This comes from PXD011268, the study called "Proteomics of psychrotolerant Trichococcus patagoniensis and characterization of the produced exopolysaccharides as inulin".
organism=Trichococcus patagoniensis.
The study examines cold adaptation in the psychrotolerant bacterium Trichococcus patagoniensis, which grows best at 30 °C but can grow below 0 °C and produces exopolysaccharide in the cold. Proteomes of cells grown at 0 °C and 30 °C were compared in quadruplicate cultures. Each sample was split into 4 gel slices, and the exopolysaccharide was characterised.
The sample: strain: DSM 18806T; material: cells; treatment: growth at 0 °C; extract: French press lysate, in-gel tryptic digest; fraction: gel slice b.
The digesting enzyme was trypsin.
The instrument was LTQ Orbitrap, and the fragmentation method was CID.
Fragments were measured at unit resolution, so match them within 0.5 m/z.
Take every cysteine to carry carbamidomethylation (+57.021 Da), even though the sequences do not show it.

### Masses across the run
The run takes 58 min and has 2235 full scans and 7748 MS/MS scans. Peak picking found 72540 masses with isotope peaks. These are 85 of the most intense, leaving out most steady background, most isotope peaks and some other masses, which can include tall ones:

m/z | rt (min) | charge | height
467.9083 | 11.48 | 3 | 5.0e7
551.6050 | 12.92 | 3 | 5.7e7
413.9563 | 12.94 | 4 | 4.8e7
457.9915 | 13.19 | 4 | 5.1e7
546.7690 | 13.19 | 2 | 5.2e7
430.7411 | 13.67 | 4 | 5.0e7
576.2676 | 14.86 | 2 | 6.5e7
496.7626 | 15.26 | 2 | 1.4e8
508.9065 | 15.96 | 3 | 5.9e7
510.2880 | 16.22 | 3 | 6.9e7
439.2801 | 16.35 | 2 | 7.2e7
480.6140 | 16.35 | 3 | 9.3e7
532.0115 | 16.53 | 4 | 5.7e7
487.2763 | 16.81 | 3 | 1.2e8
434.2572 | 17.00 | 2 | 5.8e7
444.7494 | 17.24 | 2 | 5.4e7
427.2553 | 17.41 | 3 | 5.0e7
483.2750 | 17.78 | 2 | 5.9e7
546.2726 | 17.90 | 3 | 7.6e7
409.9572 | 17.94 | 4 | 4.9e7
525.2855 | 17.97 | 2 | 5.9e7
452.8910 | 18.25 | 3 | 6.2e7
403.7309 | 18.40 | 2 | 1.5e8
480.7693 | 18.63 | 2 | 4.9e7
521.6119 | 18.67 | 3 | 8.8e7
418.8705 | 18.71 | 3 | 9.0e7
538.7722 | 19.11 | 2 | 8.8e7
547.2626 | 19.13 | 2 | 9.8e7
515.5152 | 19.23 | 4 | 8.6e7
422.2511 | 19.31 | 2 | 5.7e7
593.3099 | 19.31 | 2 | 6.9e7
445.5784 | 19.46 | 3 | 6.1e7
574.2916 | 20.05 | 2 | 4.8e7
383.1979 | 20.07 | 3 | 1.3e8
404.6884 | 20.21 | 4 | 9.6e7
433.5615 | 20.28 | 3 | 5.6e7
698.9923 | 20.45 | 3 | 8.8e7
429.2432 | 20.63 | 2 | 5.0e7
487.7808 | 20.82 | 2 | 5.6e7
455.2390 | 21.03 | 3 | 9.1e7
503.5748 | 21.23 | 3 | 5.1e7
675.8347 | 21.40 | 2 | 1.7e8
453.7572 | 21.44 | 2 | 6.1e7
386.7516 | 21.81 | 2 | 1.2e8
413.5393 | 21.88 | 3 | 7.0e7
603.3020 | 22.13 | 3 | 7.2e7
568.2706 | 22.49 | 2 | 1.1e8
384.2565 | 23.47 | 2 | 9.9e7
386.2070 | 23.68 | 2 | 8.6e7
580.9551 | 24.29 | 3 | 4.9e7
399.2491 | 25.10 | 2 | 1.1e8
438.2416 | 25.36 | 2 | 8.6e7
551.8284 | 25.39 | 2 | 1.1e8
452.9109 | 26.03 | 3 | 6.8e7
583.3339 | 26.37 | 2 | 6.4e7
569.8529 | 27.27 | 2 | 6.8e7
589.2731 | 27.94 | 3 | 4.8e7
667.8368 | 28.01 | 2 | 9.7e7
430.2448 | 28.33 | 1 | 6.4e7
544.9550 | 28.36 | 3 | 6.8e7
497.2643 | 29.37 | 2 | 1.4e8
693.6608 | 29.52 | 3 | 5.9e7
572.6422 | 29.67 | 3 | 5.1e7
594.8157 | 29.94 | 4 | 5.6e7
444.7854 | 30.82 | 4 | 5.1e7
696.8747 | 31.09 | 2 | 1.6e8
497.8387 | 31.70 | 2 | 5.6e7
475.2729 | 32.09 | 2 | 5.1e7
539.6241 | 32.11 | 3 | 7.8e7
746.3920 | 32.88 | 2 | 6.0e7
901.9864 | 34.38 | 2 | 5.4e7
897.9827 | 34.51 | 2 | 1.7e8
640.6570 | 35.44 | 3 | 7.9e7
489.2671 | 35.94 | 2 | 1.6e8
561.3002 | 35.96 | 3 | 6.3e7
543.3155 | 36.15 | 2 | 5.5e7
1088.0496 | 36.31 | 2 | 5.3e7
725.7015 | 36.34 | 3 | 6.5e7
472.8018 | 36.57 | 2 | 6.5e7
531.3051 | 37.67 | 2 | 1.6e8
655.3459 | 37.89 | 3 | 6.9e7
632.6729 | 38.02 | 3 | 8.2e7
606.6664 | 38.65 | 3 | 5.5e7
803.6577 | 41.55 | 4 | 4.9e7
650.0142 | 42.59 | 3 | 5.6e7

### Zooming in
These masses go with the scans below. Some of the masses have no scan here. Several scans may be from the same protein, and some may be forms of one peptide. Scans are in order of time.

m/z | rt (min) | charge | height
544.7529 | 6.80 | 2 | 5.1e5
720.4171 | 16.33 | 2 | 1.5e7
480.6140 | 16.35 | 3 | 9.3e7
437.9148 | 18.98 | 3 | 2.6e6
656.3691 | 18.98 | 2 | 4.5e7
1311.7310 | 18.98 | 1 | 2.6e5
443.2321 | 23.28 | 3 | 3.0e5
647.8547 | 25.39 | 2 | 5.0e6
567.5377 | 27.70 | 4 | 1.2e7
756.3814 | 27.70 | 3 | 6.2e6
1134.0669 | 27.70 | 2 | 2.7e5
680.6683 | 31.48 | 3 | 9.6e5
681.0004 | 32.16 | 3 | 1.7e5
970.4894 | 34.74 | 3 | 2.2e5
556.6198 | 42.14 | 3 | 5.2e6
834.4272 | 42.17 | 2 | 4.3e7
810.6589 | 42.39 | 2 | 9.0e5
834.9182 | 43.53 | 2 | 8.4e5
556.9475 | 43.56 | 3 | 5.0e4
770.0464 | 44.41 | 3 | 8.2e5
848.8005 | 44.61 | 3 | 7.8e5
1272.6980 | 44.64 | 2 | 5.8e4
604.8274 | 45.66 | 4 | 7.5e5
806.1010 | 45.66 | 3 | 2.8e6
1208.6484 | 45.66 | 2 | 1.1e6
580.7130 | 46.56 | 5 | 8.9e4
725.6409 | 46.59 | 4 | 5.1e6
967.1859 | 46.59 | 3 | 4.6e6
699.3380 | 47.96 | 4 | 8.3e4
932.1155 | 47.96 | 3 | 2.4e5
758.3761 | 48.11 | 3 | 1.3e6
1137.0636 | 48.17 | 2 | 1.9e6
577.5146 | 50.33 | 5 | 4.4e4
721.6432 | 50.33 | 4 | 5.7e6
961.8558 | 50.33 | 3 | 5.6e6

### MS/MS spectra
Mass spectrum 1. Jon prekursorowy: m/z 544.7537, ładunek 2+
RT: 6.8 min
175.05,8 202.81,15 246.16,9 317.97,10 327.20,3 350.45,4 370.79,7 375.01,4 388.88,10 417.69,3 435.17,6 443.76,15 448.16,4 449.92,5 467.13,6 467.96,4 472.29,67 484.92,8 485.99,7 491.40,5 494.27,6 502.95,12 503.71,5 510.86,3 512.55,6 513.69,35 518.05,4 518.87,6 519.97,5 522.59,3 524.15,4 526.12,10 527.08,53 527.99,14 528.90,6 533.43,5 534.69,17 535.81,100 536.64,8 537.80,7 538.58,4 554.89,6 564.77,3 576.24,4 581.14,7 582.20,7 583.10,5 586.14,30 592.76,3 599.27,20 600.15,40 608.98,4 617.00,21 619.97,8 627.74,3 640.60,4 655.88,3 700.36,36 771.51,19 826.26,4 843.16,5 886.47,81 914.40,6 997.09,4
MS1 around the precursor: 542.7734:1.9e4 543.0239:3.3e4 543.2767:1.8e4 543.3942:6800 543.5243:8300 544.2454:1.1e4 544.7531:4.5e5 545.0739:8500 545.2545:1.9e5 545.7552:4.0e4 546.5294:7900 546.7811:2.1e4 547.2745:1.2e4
Peptide call: TTDANNPEAR
Probability correct: 99%
Other contenders: none found
Source protein: Peptide/nickel transport system substrate-binding protein/oligopeptide transport system substrate-binding protein (C8U37_10839, A0A2T5IKX0)
Fragment matches: y2 +AR at 246.16 | y3 +E at 375.01 | y4 +P at 472.29 | y5 +N at 586.14 | y6 +N at 700.36 | y7 +A at 771.51 | y8 +D at 886.47 | y8^2 at 443.76 | b2 +TT at 202.81 | b3 +D at 317.97 | b4 +A at 388.88 | b5 +N at 502.95 | b6 +N at 617.00 | b8 +PE at 843.16 | b9 +A at 914.40 | b6-18 at 599.27 | b6-17 at 600.15 | b8-17 at 826.26 | y1 or a2 at 175.05 | precursor-18^2 at 535.81

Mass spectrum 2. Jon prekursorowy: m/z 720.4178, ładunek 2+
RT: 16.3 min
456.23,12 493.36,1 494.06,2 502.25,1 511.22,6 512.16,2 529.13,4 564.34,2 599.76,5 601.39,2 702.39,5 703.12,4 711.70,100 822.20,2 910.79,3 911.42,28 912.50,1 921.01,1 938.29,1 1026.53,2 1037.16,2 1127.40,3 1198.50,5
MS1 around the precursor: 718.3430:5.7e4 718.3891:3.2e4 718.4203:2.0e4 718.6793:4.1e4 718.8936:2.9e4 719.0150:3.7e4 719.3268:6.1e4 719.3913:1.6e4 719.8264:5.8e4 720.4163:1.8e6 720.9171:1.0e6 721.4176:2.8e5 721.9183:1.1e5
Peptide call: QLATDPNVVVQKK
Probability correct: 99%
Other contenders: none found
Source protein: Peptide/nickel transport system substrate-binding protein/oligopeptide transport system substrate-binding protein (C8U37_10839, A0A2T5IKX0)
Fragment matches: y4 at 502.25 | y8 at 911.42 | y8^2 at 456.23 | y10 +TD at 1127.40 | y10^2 at 564.34 | y11 +A at 1198.50 | y11^2 at 599.76 | b5 at 529.13 | b9 at 938.29 | b5-18 at 511.22 | precursor-18^2 at 711.70 | y8+i at 912.50

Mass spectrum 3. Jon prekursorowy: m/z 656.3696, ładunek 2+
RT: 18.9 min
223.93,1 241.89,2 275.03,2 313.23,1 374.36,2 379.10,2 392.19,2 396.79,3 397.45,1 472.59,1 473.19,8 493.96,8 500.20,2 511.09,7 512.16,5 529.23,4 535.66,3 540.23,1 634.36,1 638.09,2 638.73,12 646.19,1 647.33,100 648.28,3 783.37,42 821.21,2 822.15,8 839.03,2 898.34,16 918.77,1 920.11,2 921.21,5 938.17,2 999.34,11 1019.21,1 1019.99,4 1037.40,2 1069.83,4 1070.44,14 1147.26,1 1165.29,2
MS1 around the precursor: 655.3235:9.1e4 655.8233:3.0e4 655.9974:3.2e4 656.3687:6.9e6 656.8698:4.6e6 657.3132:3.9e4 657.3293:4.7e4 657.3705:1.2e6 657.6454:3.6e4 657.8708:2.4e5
Relative to scan 2, the neutral mass is about 128.10 Da lighter. Recurring here: scan 2's b5. Shifted by that mass, divided by the ion's charge: that scan's y8 to 783.37 (y7 here), y10 to 999.34 (y9 here), y11 to 1070.44 (y10 here), y11^2 to 535.66 (y10^2 here).
Peptide call: QLATDPNVVVQK
Probability correct: 99%
Other contenders: none found
Source protein: Peptide/nickel transport system substrate-binding protein/oligopeptide transport system substrate-binding protein (C8U37_10839, A0A2T5IKX0)
Fragment matches: y2 +QK at 275.03 | y4 +VV at 473.19 | y7 +PNV at 783.37 | y8 +D at 898.34 | y9 +T at 999.34 | y10 +A at 1070.44 | y10^2 at 535.66 | b2 +QL at 241.89 | b5 +ATD at 529.23 | b10 at 1037.40 | b5-18 at 511.09 | b8-17 at 822.15 | b9-17 at 921.21 | precursor-18^2 at 647.33

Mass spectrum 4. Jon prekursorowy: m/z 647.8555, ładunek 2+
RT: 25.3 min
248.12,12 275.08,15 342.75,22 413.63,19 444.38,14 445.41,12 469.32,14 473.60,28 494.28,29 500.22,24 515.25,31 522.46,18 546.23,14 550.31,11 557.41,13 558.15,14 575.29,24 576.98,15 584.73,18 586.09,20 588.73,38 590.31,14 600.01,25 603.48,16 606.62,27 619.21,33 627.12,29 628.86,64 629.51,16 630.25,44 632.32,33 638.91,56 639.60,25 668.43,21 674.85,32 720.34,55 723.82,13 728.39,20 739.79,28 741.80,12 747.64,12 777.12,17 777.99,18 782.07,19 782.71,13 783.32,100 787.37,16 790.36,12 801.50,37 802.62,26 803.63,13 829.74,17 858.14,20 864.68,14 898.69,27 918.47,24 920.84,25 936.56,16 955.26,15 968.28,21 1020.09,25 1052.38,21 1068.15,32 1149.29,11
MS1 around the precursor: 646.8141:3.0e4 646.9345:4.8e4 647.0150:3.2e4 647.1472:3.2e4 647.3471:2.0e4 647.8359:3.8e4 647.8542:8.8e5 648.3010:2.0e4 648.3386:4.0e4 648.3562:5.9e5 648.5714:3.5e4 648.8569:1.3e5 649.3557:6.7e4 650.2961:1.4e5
Against scan 3, the neutral mass is about 17.03 Da lighter. Recurring here: scan 3's y2, y7 and y8.
Peptide call: (-17.03)-QLATDPNVVVQK
Probability correct: 60%
Other contenders: none found
Source protein: Peptide/nickel transport system substrate-binding protein/oligopeptide transport system substrate-binding protein (C8U37_10839, A0A2T5IKX0), if the peptide is right
Fragment matches: y2 +QK at 275.08 | y7 at 783.32 | y8 +D at 898.69 | b5-18 at 494.28 | precursor-18^2 at 638.91

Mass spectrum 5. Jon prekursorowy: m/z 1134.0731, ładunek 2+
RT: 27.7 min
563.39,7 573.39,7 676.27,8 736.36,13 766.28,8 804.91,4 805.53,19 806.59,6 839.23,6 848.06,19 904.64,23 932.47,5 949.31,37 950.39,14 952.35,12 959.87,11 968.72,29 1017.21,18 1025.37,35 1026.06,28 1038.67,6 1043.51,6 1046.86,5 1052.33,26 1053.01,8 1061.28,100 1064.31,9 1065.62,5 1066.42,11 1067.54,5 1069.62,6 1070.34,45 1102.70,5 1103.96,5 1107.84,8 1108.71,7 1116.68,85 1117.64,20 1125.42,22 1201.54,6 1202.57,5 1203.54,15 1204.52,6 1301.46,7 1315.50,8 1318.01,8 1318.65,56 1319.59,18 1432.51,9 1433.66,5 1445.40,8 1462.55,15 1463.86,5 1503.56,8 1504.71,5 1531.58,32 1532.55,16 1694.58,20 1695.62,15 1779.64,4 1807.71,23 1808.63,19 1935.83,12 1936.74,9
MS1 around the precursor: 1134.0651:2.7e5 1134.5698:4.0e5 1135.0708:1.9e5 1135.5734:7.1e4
Peptide call: ARTAYIEFNHDNVYLQNAK
Probability correct: 99%
Other contenders: none found
Source protein: Peptide/nickel transport system substrate-binding protein/oligopeptide transport system substrate-binding protein (C8U37_10839, A0A2T5IKX0)
Fragment matches: y5 at 573.39 | y6 +Y at 736.36 | y8 +NV at 949.31 | y9 +D at 1064.31 | y10 +H at 1201.54 | y11 +N at 1315.50 | y12 +F at 1462.55 | b5 at 563.39 | b6 +I at 676.27 | b7 +E at 805.53 | b8 +F at 952.35 | b9 +N at 1066.42 | b10 +H at 1203.54 | b11 +D at 1318.65 | b12 +N at 1432.51 | b13 +V at 1531.58 | b13^2 at 766.28 | b14 +Y at 1694.58 | b14^2 at 848.06 | b15 +L at 1807.71 | b15^2 at 904.64 | b16 +Q at 1935.83 | b17^2 +N at 1025.37 | b18^2 +A at 1061.28 | y8-17 at 932.47 | y12-17 at 1445.40 | b11-17 at 1301.46 | a13 at 1503.56 | b7+i at 806.59 | y8+i at 950.39 | b9+i at 1067.54 | y10+i at 1202.57 | b10+i at 1204.52 | b11+i at 1319.59 | b12+i at 1433.66 | b13+i at 1532.55 | b14+i at 1695.62 | b15+i at 1808.63 | b16+i at 1936.74

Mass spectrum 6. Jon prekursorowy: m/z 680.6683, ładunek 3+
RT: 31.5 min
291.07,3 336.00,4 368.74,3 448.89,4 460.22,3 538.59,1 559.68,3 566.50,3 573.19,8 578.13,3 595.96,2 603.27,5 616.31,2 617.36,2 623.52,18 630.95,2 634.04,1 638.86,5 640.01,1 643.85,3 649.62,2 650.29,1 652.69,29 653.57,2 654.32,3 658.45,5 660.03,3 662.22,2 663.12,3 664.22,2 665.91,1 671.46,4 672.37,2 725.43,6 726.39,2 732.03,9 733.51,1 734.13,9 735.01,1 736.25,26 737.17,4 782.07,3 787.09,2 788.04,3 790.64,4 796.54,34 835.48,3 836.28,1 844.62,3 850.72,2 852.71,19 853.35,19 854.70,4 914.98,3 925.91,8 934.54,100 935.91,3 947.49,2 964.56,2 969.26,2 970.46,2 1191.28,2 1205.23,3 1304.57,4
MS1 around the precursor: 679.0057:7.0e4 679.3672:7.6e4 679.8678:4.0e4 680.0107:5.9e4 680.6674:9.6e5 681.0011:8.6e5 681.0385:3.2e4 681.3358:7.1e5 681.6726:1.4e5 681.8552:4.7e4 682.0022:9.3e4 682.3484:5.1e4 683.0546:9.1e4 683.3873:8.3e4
Relative to scan 5, the neutral mass is about 227.15 Da lighter. The peaks in common include that scan's y5 and y6. Moved by the same mass, divided by the ion's charge: that scan's b5 to 336.00 (b3 here), b7 to 578.13 (b5 here), b12 to 1205.23 (b10 here), b13 to 1304.57 (b11 here), b13^2 to 652.69 (b11^2 here).
Peptide call: TAYIEFNHDNVYLQNAK
Probability correct: 99%
Other contenders: none found
Source protein: Peptide/nickel transport system substrate-binding protein/oligopeptide transport system substrate-binding protein (C8U37_10839, A0A2T5IKX0)
Fragment matches: y4 at 460.22 | y5 +L at 573.19 | y6 +Y at 736.25 | y6^2 at 368.74 | y7 +V at 835.48 | y11^2 at 658.45 | y12^2 +F at 732.03 | y13^2 +E at 796.54 | y14^2 +I at 853.35 | y15^2 +Y at 934.54 | y15^3 at 623.52 | b3 +TAY at 336.00 | b5 +IE at 578.13 | b10 at 1205.23 | b10^2 at 603.27 | b11 +V at 1304.57 | b11^2 at 652.69 | b12^2 +Y at 734.13 | b14^2 +LQ at 854.70 | y6+i at 737.17 | y7+i at 836.28

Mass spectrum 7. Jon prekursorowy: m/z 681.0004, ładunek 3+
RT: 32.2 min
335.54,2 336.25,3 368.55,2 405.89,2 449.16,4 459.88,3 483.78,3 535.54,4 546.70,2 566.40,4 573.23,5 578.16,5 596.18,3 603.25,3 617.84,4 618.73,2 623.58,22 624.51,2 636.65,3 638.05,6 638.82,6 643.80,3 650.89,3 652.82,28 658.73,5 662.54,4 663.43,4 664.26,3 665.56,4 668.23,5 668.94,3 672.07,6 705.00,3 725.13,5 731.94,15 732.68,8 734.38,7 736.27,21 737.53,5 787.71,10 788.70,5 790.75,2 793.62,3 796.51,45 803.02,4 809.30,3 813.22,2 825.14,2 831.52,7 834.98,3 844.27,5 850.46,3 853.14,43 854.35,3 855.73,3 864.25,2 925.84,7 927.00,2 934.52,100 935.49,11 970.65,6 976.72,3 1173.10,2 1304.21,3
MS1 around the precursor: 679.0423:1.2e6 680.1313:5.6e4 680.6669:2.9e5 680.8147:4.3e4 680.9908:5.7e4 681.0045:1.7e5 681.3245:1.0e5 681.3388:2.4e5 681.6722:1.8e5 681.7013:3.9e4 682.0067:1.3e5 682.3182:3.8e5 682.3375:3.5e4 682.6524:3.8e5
Peptide call: TAYIEFNHDNVYLQNAK at M+1
Probability correct: 90%
Other contenders: none found
Source protein: Peptide/nickel transport system substrate-binding protein/oligopeptide transport system substrate-binding protein (C8U37_10839, A0A2T5IKX0)
Fragment matches: y5 at 573.23 | y6 +Y at 736.27 | y12^2 at 731.94 | y13^2 +E at 796.51 | y14^2 +I at 853.14 | y15^2 +Y at 934.52 | y15^3 at 623.58 | b3 +TAY at 336.25 | b4 +I at 449.16 | b5 +E at 578.16 | b10^2 at 603.25 | b11^2 +V at 652.82 | b12^2 +Y at 734.38 | b13^2 +L at 790.75 | y13-18^2 or y13-17^2 at 787.71

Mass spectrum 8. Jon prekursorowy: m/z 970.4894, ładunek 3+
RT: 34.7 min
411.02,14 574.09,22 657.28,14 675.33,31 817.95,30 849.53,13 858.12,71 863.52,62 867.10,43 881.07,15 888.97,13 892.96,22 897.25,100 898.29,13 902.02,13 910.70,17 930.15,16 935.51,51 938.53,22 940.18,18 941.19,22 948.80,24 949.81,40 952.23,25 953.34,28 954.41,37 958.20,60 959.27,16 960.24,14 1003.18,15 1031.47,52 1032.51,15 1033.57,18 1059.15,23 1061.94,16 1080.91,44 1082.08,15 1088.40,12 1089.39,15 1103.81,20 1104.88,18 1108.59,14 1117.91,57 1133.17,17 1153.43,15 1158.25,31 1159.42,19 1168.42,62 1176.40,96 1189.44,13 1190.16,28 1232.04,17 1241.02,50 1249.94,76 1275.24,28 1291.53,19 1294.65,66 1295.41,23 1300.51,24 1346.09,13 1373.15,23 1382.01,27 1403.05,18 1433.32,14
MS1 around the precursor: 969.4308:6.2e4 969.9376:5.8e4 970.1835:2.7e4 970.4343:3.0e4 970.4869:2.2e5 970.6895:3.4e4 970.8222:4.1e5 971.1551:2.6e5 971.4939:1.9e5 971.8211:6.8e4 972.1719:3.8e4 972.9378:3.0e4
Peptide call: INEDGKPVPAIAAEAGTVSEDGLTYTYK
Probability correct: 90%
Other contenders: none found
Source protein: Peptide/nickel transport system substrate-binding protein/oligopeptide transport system substrate-binding protein (C8U37_10839, A0A2T5IKX0)
Fragment matches: y3 +TYK at 411.02 | y4 +Y at 574.09 | y5 +T at 675.33 | y9 at 1089.39 | y10 +S at 1176.40 | b6 at 657.28 | b17^2 at 817.95 | b22^2 at 1061.94 | b23^2 +L at 1117.91 | b24^2 +T at 1168.42 | b25^2 +Y at 1249.94 | b26^2 +T at 1300.51 | b27^2 +Y at 1382.01 | b19-18^2 at 902.02 | b25-18^2 at 1241.02 | b26-18^2 at 1291.53 | b27-18^2 at 1373.15

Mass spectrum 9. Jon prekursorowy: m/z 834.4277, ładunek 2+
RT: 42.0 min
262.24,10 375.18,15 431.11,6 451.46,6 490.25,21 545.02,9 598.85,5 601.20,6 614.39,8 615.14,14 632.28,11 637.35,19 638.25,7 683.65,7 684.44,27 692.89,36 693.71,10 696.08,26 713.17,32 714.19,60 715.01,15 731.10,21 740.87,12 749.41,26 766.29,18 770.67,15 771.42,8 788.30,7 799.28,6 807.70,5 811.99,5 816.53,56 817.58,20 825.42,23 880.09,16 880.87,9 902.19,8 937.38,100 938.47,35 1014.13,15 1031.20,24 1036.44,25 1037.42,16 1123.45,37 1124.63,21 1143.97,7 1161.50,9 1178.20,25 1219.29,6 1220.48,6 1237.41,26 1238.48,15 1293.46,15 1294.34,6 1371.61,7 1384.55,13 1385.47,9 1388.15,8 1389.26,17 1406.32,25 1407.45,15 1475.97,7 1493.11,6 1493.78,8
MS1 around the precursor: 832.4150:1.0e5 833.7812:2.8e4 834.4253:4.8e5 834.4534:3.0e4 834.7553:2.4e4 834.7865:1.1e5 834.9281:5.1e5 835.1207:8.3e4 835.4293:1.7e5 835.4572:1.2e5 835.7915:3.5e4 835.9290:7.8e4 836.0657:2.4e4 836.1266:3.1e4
Peptide call: GIIFNSVGNEFDLSR
Probability correct: 99%
Other contenders: none found
Source protein: Peptide/nickel transport system substrate-binding protein/oligopeptide transport system substrate-binding protein (C8U37_10839, A0A2T5IKX0)
Fragment matches: y2 +SR at 262.24 | y3 +L at 375.18 | y4 +D at 490.25 | y5 +F at 637.35 | y6 +E at 766.29 | y7 +N at 880.09 | y8 +G at 937.38 | y9 +V at 1036.44 | y10 +S at 1123.45 | y11 +N at 1237.41 | y12 +F at 1384.55 | y12^2 at 692.89 | y13^2 +I at 749.41 | b4 at 431.11 | b5 +N at 545.02 | b6 +S at 632.28 | b7 +V at 731.10 | b8 +G at 788.30 | b9 +N at 902.19 | b10 +E at 1031.20 | b12 +FD at 1293.46 | b14 +LS at 1493.78 | y11-18 at 1219.29 | y11-17 at 1220.48 | y12-18^2 at 683.65 | b6-18 at 614.39 | b6-17 at 615.14 | b7-18 at 713.17 | b7-17 at 714.19 | b8-17 at 771.42 | b11-17 at 1161.50 | precursor-18^2 at 825.42 | y5+i at 638.25 | b7-17+i at 715.01 | y8+i at 938.47 | y9+i at 1037.42 | y10+i at 1124.63 | y11+i at 1238.48 | b12+i at 1294.34 | y12+i at 1385.47

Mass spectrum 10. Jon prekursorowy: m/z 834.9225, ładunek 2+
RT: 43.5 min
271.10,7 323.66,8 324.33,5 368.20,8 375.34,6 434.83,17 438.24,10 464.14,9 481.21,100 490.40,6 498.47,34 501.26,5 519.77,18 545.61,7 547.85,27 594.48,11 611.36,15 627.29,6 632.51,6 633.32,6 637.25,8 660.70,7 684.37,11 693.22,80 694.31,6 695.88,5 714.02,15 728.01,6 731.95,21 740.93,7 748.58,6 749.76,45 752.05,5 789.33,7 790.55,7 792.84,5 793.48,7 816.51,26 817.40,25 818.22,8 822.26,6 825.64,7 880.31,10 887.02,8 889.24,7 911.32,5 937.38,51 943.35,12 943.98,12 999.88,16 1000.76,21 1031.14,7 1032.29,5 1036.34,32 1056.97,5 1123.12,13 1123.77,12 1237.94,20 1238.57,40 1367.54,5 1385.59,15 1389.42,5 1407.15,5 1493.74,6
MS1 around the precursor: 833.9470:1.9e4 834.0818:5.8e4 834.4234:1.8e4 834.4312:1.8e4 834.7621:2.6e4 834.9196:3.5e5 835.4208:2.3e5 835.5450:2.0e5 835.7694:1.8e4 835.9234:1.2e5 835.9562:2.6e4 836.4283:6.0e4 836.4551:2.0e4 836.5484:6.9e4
Relative to scan 9, the neutral mass is about 0.99 Da heavier. Shared peaks include scan 9's y4, y5, y7, y8, y9, y10, y12^2 and y13^2.
Peptide call: GIIFN(+0.98)SVGNEFDLSR
Probability correct: 98%
Other contenders: none found
Source protein: Peptide/nickel transport system substrate-binding protein/oligopeptide transport system substrate-binding protein (C8U37_10839, A0A2T5IKX0)
Fragment matches: y3 +LSR at 375.34 | y4 +D at 490.40 | y5 +F at 637.25 | y7 +NE at 880.31 | y8 +G at 937.38 | y9 +V at 1036.34 | y10 +S at 1123.77 | y11 +N(+0.98) at 1238.57 | y12 +F at 1385.59 | y12^2 at 693.22 | y13^2 +I at 749.76 | b8 at 789.33 | y12-18 at 1367.54 | y12-18^2 at 684.37

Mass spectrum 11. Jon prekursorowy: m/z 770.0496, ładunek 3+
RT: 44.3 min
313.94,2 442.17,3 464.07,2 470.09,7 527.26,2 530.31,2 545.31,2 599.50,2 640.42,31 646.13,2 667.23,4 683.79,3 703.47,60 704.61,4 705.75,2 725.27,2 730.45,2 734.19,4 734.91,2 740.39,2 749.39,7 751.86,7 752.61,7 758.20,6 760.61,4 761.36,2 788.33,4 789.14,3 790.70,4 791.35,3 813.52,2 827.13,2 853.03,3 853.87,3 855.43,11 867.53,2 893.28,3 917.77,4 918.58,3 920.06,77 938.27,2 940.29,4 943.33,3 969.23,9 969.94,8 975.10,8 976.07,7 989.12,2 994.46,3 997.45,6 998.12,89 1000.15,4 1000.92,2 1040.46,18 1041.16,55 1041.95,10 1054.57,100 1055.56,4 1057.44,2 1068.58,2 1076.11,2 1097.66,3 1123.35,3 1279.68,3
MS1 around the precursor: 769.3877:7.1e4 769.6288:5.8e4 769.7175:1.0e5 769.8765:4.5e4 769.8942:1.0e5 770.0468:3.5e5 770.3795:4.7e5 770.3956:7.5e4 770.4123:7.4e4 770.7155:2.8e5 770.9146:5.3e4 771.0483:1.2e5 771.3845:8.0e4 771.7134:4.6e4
Peptide call: AELGVEEITFSLVGDDDEKNK
Probability correct: 90%
Other contenders: none found
Source protein: Peptide/nickel transport system substrate-binding protein/oligopeptide transport system substrate-binding protein (C8U37_10839, A0A2T5IKX0)
Fragment matches: y12^2 at 683.79 | y15^2 +EIT at 855.43 | y16^2 +E at 920.06 | y17^2 +V at 969.23 | y18^2 +G at 998.12 | y19^2 +L at 1054.57 | y19^3 at 703.47

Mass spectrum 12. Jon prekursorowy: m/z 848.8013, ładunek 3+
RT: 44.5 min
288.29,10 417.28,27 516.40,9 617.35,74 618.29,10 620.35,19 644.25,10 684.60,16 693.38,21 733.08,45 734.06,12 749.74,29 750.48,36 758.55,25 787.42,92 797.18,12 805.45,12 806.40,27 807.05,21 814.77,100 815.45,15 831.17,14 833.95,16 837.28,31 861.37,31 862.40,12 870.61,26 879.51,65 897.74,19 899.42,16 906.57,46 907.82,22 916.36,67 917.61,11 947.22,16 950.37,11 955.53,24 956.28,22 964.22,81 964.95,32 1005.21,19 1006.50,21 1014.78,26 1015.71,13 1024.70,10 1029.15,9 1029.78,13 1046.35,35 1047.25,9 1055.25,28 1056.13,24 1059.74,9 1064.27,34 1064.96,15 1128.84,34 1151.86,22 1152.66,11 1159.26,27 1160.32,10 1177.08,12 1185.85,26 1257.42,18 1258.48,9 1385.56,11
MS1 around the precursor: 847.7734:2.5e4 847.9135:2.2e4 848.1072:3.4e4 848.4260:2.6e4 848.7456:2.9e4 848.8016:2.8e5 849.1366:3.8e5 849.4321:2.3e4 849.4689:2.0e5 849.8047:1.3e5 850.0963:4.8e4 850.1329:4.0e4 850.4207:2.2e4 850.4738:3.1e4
Peptide call: KISQYIQGQIQNNLEGITVELR
Probability correct: 99%
Other contenders: none found
Source protein: Peptide/nickel transport system substrate-binding protein/oligopeptide transport system substrate-binding protein (C8U37_10839, A0A2T5IKX0)
Fragment matches: y2 +LR at 288.29 | y3 +E at 417.28 | y4 +V at 516.40 | y5 +T at 617.35 | y7 +GI at 787.42 | y8 +E at 916.36 | y11 +NNL at 1257.42 | y12 +Q at 1385.56 | y12^2 at 693.38 | y16^2 at 906.57 | y20^2 at 1151.86 | b6 at 733.08 | b7 +Q at 861.37 | b9 +GQ at 1046.35 | b11^2 +IQ at 644.25 | b13^2 +NN at 758.55 | b14^2 +L at 814.77 | b15^2 +E at 879.51 | b17^2 +GI at 964.22 | b18^2 +T at 1014.78 | b19^2 +V at 1064.27 | b20^2 +E at 1128.84 | b21^2 +L at 1185.85 | b17-18^2 at 955.53 | b5 or y11-18^2 at 620.35 | y5+i at 618.29 | b6+i at 734.06 | b7+i at 862.40 | b9+i at 1047.25 | y11+i at 1258.48

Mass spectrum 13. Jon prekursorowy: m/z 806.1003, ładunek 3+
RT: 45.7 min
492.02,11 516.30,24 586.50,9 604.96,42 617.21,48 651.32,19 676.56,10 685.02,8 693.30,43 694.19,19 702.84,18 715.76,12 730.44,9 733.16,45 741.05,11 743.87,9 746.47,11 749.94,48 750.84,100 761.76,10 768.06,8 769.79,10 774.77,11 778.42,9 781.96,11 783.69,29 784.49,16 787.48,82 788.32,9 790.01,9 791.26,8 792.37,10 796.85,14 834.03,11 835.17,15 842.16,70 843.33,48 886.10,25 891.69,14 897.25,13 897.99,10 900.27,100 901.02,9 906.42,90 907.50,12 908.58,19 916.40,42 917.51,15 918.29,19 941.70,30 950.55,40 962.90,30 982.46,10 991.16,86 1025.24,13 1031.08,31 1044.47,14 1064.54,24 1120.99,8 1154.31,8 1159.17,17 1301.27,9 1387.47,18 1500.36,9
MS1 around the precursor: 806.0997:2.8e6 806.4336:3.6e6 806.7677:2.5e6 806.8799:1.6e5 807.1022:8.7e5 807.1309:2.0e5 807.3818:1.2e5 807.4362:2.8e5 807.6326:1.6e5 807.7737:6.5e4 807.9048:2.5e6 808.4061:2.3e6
Compared with scan 12, the neutral mass is about 128.10 Da lighter. Shared peaks include scan 12's y4, y5, y7, y8, y12^2 and y16^2. Moved by the same mass, divided by the ion's charge: that scan's b6 to 604.96 (b5 here), b7 to 733.16 (b6 here), b9 to 918.29 (b8 here), b14^2 to 750.84 (b13^2 here), b17^2 to 900.27 (b16^2 here).
Peptide call: ISQYIQGQIQNNLEGITVELR
Probability correct: 99%
Other contenders: none found
Source protein: Peptide/nickel transport system substrate-binding protein/oligopeptide transport system substrate-binding protein (C8U37_10839, A0A2T5IKX0)
Fragment matches: y4 at 516.30 | y5 +T at 617.21 | y6 +I at 730.44 | y7 +G at 787.48 | y8 +E at 916.40 | y12^2 at 693.30 | y13^2 +I at 749.94 | y15^2 +GQ at 842.16 | y16^2 +Q at 906.42 | y17^2 +I at 962.90 | y18^2 +Y at 1044.47 | b4 at 492.02 | b5 +I at 604.96 | b6 +Q at 733.16 | b8 +GQ at 918.29 | b12 at 1387.47 | b13^2 +L at 750.84 | b16^2 +EGI at 900.27 | b17^2 +T at 950.55 | y7+i at 788.32 | y8+i at 917.51

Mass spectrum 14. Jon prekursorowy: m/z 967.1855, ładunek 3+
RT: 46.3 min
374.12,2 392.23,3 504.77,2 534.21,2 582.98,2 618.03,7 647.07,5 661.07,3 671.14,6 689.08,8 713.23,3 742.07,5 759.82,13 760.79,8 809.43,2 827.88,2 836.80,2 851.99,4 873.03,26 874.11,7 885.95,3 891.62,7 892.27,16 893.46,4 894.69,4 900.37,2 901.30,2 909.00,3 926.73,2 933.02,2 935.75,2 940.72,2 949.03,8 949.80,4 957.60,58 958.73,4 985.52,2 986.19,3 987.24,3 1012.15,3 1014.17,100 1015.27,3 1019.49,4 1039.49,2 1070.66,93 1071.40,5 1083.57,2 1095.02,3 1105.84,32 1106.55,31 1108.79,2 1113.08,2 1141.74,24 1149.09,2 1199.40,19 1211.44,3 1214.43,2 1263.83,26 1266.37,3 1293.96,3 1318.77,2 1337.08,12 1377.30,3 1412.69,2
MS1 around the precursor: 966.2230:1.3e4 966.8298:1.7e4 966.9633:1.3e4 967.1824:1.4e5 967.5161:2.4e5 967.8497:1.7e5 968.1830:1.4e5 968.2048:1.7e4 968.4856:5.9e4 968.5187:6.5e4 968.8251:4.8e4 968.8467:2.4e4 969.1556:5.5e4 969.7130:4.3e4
Peptide call: LIM(+15.99)EDAAIIPLYQEAETQLRNPNLK
Probability correct: 99%
Other contenders: none found
Source protein: Peptide/nickel transport system substrate-binding protein/oligopeptide transport system substrate-binding protein (C8U37_10839, A0A2T5IKX0)
Fragment matches: y12 at 1412.69 | y16^2 at 957.60 | y17^2 +I at 1014.17 | y18^2 +I at 1070.66 | y19^2 +A at 1105.84 | y20^2 +A at 1141.74 | y21^2 +D at 1199.40 | y23^2 +M(+15.99)E at 1337.08 | b5 at 618.03 | b6 +A at 689.08 | b8 +AI at 873.03 | b9 +I at 986.19 | b24^2 at 1377.30 | b7-18 at 742.07 | y22^2 or b22^2 at 1263.83 | b8+i at 874.11

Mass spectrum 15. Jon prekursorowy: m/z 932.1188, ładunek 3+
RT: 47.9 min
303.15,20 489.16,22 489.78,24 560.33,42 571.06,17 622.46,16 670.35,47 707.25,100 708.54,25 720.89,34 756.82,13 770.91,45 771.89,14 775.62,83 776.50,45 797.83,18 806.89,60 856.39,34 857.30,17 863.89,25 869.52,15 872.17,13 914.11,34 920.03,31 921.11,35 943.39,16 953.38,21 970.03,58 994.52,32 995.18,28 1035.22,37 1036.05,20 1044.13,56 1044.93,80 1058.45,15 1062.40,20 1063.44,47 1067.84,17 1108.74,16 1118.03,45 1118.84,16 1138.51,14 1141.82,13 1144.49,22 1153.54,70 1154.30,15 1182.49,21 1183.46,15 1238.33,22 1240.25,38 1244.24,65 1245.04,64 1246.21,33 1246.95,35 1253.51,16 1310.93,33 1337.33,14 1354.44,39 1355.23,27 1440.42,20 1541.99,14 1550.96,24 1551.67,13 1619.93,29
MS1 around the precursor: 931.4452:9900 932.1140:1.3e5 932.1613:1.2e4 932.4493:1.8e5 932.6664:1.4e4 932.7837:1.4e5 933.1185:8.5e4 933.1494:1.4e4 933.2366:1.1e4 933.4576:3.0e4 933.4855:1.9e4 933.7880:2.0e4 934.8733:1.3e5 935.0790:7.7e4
Peptide call: LRDDAVWSN(+0.98)GEPVTANDFVFAWQR
Probability correct: 90%
Other contenders: none found
Source protein: Peptide/nickel transport system substrate-binding protein/oligopeptide transport system substrate-binding protein (C8U37_10839, A0A2T5IKX0)
Fragment matches: y2 +QR at 303.15 | y3 +W at 489.16 | y4 +A at 560.33 | y5 +F at 707.25 | y7 +FV at 953.38 | y9 +ND at 1182.49 | y10 +A at 1253.51 | y11 +T at 1354.44 | y13 +PV at 1550.96 | y13^2 at 775.62 | y17^2 at 970.03 | y18^2 +W at 1063.44 | b5 at 571.06 | b6 +V at 670.35 | b7 +W at 856.39 | b8 +S at 943.39 | b9 +N(+0.98) at 1058.45 | b13 at 1440.42 | b13^2 at 720.89 | b15^2 +TA at 806.89 | b16^2 +N at 863.89 | b18^2 +DF at 995.18 | b19^2 +V at 1044.93 | b20^2 +F at 1118.03 | b21^2 +A at 1153.54 | b22^2 +W at 1246.95 | b23^2 +Q at 1310.93 | b15-18^2 at 797.83 | b21-18^2 at 1144.49 | b7+i at 857.30 | y9+i at 1183.46

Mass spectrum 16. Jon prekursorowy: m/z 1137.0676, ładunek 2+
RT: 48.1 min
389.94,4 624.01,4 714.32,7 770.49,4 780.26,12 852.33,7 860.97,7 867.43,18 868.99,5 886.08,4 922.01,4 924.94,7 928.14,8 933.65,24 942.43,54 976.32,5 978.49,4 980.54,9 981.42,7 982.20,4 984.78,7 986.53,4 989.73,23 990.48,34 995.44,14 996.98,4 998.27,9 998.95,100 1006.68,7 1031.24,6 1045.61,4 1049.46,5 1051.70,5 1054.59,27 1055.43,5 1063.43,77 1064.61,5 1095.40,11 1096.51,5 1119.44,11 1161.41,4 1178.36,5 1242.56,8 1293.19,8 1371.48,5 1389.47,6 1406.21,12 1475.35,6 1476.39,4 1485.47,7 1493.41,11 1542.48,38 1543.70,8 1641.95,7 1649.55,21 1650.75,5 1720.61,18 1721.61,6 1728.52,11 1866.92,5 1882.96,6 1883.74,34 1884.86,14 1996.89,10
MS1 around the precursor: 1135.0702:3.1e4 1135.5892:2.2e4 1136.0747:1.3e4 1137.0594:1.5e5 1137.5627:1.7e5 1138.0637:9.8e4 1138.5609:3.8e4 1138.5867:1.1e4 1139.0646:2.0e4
Relative to scan 9, the neutral mass is about 605.28 Da heavier. The peaks in common include scan 9's b10, b12 and b14. Moved by the same mass: that scan's y2 to 867.43 (y7 here), y3 to 980.54 (y8 here), y4 to 1095.40 (y9 here), y5 to 1242.56 (y10 here), y6 to 1371.48 (y11 here).
Peptide call: GIIFNSVGNEFDLSRAYIEE
Probability correct: 99%
Other contenders: none found
Source protein: Peptide/nickel transport system substrate-binding protein/oligopeptide transport system substrate-binding protein (C8U37_10839, A0A2T5IKX0)
Fragment matches: y3 +IEE at 389.94 | y5 +AY at 624.01 | y6 +R at 780.26 | y7 +S at 867.43 | y8 +L at 980.54 | y9 +D at 1095.40 | y10 +F at 1242.56 | y11 +E at 1371.48 | y12 +N at 1485.47 | y13 +G at 1542.48 | y15 +SV at 1728.52 | y16^2 +N at 922.01 | y17^2 +F at 995.44 | y18^2 +I at 1051.70 | b10 at 1031.24 | b11 +F at 1178.36 | b12 +D at 1293.19 | b13 +L at 1406.21 | b14 +S at 1493.41 | b15 +R at 1649.55 | b16 +A at 1720.61 | b17 +Y at 1883.74 | b17^2 at 942.43 | b18 +I at 1996.89 | b18^2 at 998.95 | b19^2 +E at 1063.43 | b7-17 at 714.32 | b11-17 at 1161.41 | b13-17 at 1389.47 | b14-18 at 1475.35 | y8+i at 981.42 | y9+i at 1096.51 | b16+i at 1721.61 | b17+i at 1884.86

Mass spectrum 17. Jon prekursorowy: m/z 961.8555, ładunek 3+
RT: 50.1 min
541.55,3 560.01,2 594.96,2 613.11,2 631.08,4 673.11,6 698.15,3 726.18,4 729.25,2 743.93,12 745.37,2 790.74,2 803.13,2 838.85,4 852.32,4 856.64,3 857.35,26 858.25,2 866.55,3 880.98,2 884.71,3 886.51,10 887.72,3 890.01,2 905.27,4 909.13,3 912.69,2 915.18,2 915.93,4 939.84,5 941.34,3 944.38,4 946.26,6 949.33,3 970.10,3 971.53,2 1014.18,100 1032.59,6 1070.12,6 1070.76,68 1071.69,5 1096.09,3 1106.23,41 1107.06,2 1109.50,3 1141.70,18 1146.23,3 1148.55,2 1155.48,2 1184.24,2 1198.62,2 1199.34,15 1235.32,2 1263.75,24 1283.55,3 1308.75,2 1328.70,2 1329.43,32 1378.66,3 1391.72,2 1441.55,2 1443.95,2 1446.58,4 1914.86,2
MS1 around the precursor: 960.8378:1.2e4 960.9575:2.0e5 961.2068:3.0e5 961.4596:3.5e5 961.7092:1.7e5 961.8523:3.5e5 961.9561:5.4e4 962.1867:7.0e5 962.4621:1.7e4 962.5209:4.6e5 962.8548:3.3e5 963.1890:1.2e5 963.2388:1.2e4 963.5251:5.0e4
Compared with scan 14, this peptide measures about 15.99 Da lighter. Recurring here: that scan's y17^2, y18^2, y19^2, y20^2 and y21^2. Moved by the same mass, divided by the ion's charge: scan 14's b6 to 673.11, b8 to 857.35, y23^2 to 1329.43.
Peptide call: LIMEDAAIIPLYQEAETQLRNPNLK
Probability correct: 90%
Other contenders: none found
Source protein: Peptide/nickel transport system substrate-binding protein/oligopeptide transport system substrate-binding protein (C8U37_10839, A0A2T5IKX0)
Fragment matches: y11 at 1283.55 | y14^2 +YQE at 852.32 | y15^2 +L at 909.13 | y17^2 +IP at 1014.18 | y18^2 +I at 1070.76 | y19^2 +A at 1106.23 | y20^2 +A at 1141.70 | y21^2 +D at 1199.34 | y22^2 +E at 1263.75 | y23^2 +M at 1329.43 | y23^3 at 886.51 | b6 at 673.11 | b7 +A at 743.93 | b8 +I at 857.35 | b7-18 at 726.18 | b8+i at 858.25

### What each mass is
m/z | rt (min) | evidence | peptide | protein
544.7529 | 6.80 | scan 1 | TTDANNPEAR | Peptide/nickel transport system substrate-binding protein/oligopeptide transport system substrate-binding protein (A0A2T5IKX0)
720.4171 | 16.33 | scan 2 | QLATDPNVVVQKK | Peptide/nickel transport system substrate-binding protein/oligopeptide transport system substrate-binding protein (A0A2T5IKX0)
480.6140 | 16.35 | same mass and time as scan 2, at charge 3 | QLATDPNVVVQKK | Peptide/nickel transport system substrate-binding protein/oligopeptide transport system substrate-binding protein (A0A2T5IKX0)
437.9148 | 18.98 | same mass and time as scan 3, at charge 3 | QLATDPNVVVQK | Peptide/nickel transport system substrate-binding protein/oligopeptide transport system substrate-binding protein (A0A2T5IKX0)
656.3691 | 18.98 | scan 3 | QLATDPNVVVQK | Peptide/nickel transport system substrate-binding protein/oligopeptide transport system substrate-binding protein (A0A2T5IKX0)
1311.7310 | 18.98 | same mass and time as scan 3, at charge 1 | QLATDPNVVVQK | Peptide/nickel transport system substrate-binding protein/oligopeptide transport system substrate-binding protein (A0A2T5IKX0)
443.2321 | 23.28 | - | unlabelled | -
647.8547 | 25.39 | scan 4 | (-17.03)-QLATDPNVVVQK (uncertain) | Peptide/nickel transport system substrate-binding protein/oligopeptide transport system substrate-binding protein (A0A2T5IKX0), if the peptide is right
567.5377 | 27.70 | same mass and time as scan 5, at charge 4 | ARTAYIEFNHDNVYLQNAK | Peptide/nickel transport system substrate-binding protein/oligopeptide transport system substrate-binding protein (A0A2T5IKX0)
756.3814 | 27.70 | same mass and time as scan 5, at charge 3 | ARTAYIEFNHDNVYLQNAK | Peptide/nickel transport system substrate-binding protein/oligopeptide transport system substrate-binding protein (A0A2T5IKX0)
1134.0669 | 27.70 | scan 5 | ARTAYIEFNHDNVYLQNAK | Peptide/nickel transport system substrate-binding protein/oligopeptide transport system substrate-binding protein (A0A2T5IKX0)
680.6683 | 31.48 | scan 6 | TAYIEFNHDNVYLQNAK | Peptide/nickel transport system substrate-binding protein/oligopeptide transport system substrate-binding protein (A0A2T5IKX0)
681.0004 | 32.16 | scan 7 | TAYIEFNHDNVYLQNAK at M+1 | Peptide/nickel transport system substrate-binding protein/oligopeptide transport system substrate-binding protein (A0A2T5IKX0)
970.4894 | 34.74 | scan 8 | INEDGKPVPAIAAEAGTVSEDGLTYTYK | Peptide/nickel transport system substrate-binding protein/oligopeptide transport system substrate-binding protein (A0A2T5IKX0)
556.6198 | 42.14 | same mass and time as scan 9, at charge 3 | GIIFNSVGNEFDLSR | Peptide/nickel transport system substrate-binding protein/oligopeptide transport system substrate-binding protein (A0A2T5IKX0)
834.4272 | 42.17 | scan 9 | GIIFNSVGNEFDLSR | Peptide/nickel transport system substrate-binding protein/oligopeptide transport system substrate-binding protein (A0A2T5IKX0)
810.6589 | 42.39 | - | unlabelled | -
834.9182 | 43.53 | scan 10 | GIIFN(+0.98)SVGNEFDLSR | Peptide/nickel transport system substrate-binding protein/oligopeptide transport system substrate-binding protein (A0A2T5IKX0)
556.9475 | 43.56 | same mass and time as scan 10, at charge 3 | GIIFN(+0.98)SVGNEFDLSR | Peptide/nickel transport system substrate-binding protein/oligopeptide transport system substrate-binding protein (A0A2T5IKX0)
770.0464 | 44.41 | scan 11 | AELGVEEITFSLVGDDDEKNK | Peptide/nickel transport system substrate-binding protein/oligopeptide transport system substrate-binding protein (A0A2T5IKX0)
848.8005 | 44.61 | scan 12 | KISQYIQGQIQNNLEGITVELR | Peptide/nickel transport system substrate-binding protein/oligopeptide transport system substrate-binding protein (A0A2T5IKX0)
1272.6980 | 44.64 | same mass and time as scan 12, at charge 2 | KISQYIQGQIQNNLEGITVELR | Peptide/nickel transport system substrate-binding protein/oligopeptide transport system substrate-binding protein (A0A2T5IKX0)
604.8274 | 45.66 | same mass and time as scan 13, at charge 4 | ISQYIQGQIQNNLEGITVELR | Peptide/nickel transport system substrate-binding protein/oligopeptide transport system substrate-binding protein (A0A2T5IKX0)
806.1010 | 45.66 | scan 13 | ISQYIQGQIQNNLEGITVELR | Peptide/nickel transport system substrate-binding protein/oligopeptide transport system substrate-binding protein (A0A2T5IKX0)
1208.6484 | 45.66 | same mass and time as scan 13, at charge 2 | ISQYIQGQIQNNLEGITVELR | Peptide/nickel transport system substrate-binding protein/oligopeptide transport system substrate-binding protein (A0A2T5IKX0)
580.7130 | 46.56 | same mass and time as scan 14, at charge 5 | LIM(+15.99)EDAAIIPLYQEAETQLRNPNLK | Peptide/nickel transport system substrate-binding protein/oligopeptide transport system substrate-binding protein (A0A2T5IKX0)
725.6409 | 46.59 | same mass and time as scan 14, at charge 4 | LIM(+15.99)EDAAIIPLYQEAETQLRNPNLK | Peptide/nickel transport system substrate-binding protein/oligopeptide transport system substrate-binding protein (A0A2T5IKX0)
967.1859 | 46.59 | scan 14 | LIM(+15.99)EDAAIIPLYQEAETQLRNPNLK | Peptide/nickel transport system substrate-binding protein/oligopeptide transport system substrate-binding protein (A0A2T5IKX0)
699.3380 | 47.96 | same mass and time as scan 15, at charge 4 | LRDDAVWSN(+0.98)GEPVTANDFVFAWQR | Peptide/nickel transport system substrate-binding protein/oligopeptide transport system substrate-binding protein (A0A2T5IKX0)
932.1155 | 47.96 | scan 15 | LRDDAVWSN(+0.98)GEPVTANDFVFAWQR | Peptide/nickel transport system substrate-binding protein/oligopeptide transport system substrate-binding protein (A0A2T5IKX0)
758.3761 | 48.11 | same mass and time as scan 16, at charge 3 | GIIFNSVGNEFDLSRAYIEE | Peptide/nickel transport system substrate-binding protein/oligopeptide transport system substrate-binding protein (A0A2T5IKX0)
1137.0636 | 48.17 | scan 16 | GIIFNSVGNEFDLSRAYIEE | Peptide/nickel transport system substrate-binding protein/oligopeptide transport system substrate-binding protein (A0A2T5IKX0)
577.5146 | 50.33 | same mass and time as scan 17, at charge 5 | LIMEDAAIIPLYQEAETQLRNPNLK | Peptide/nickel transport system substrate-binding protein/oligopeptide transport system substrate-binding protein (A0A2T5IKX0)
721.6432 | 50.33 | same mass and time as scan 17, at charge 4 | LIMEDAAIIPLYQEAETQLRNPNLK | Peptide/nickel transport system substrate-binding protein/oligopeptide transport system substrate-binding protein (A0A2T5IKX0)
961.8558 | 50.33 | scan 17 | LIMEDAAIIPLYQEAETQLRNPNLK | Peptide/nickel transport system substrate-binding protein/oligopeptide transport system substrate-binding protein (A0A2T5IKX0)

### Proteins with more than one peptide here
- Scans 1, 2, 3, 5, 6, 7, 8, 9, 10, 11, 12, 13, 14, 15, 16 and 17: 13 peptides of Peptide/nickel transport system substrate-binding protein/oligopeptide transport system substrate-binding protein (C8U37_10839, A0A2T5IKX0). These scans cover residues 78-129, 283-314, 382-424, 486-495 and 505-549 of its 549 residues. Scan 4 may belong here too.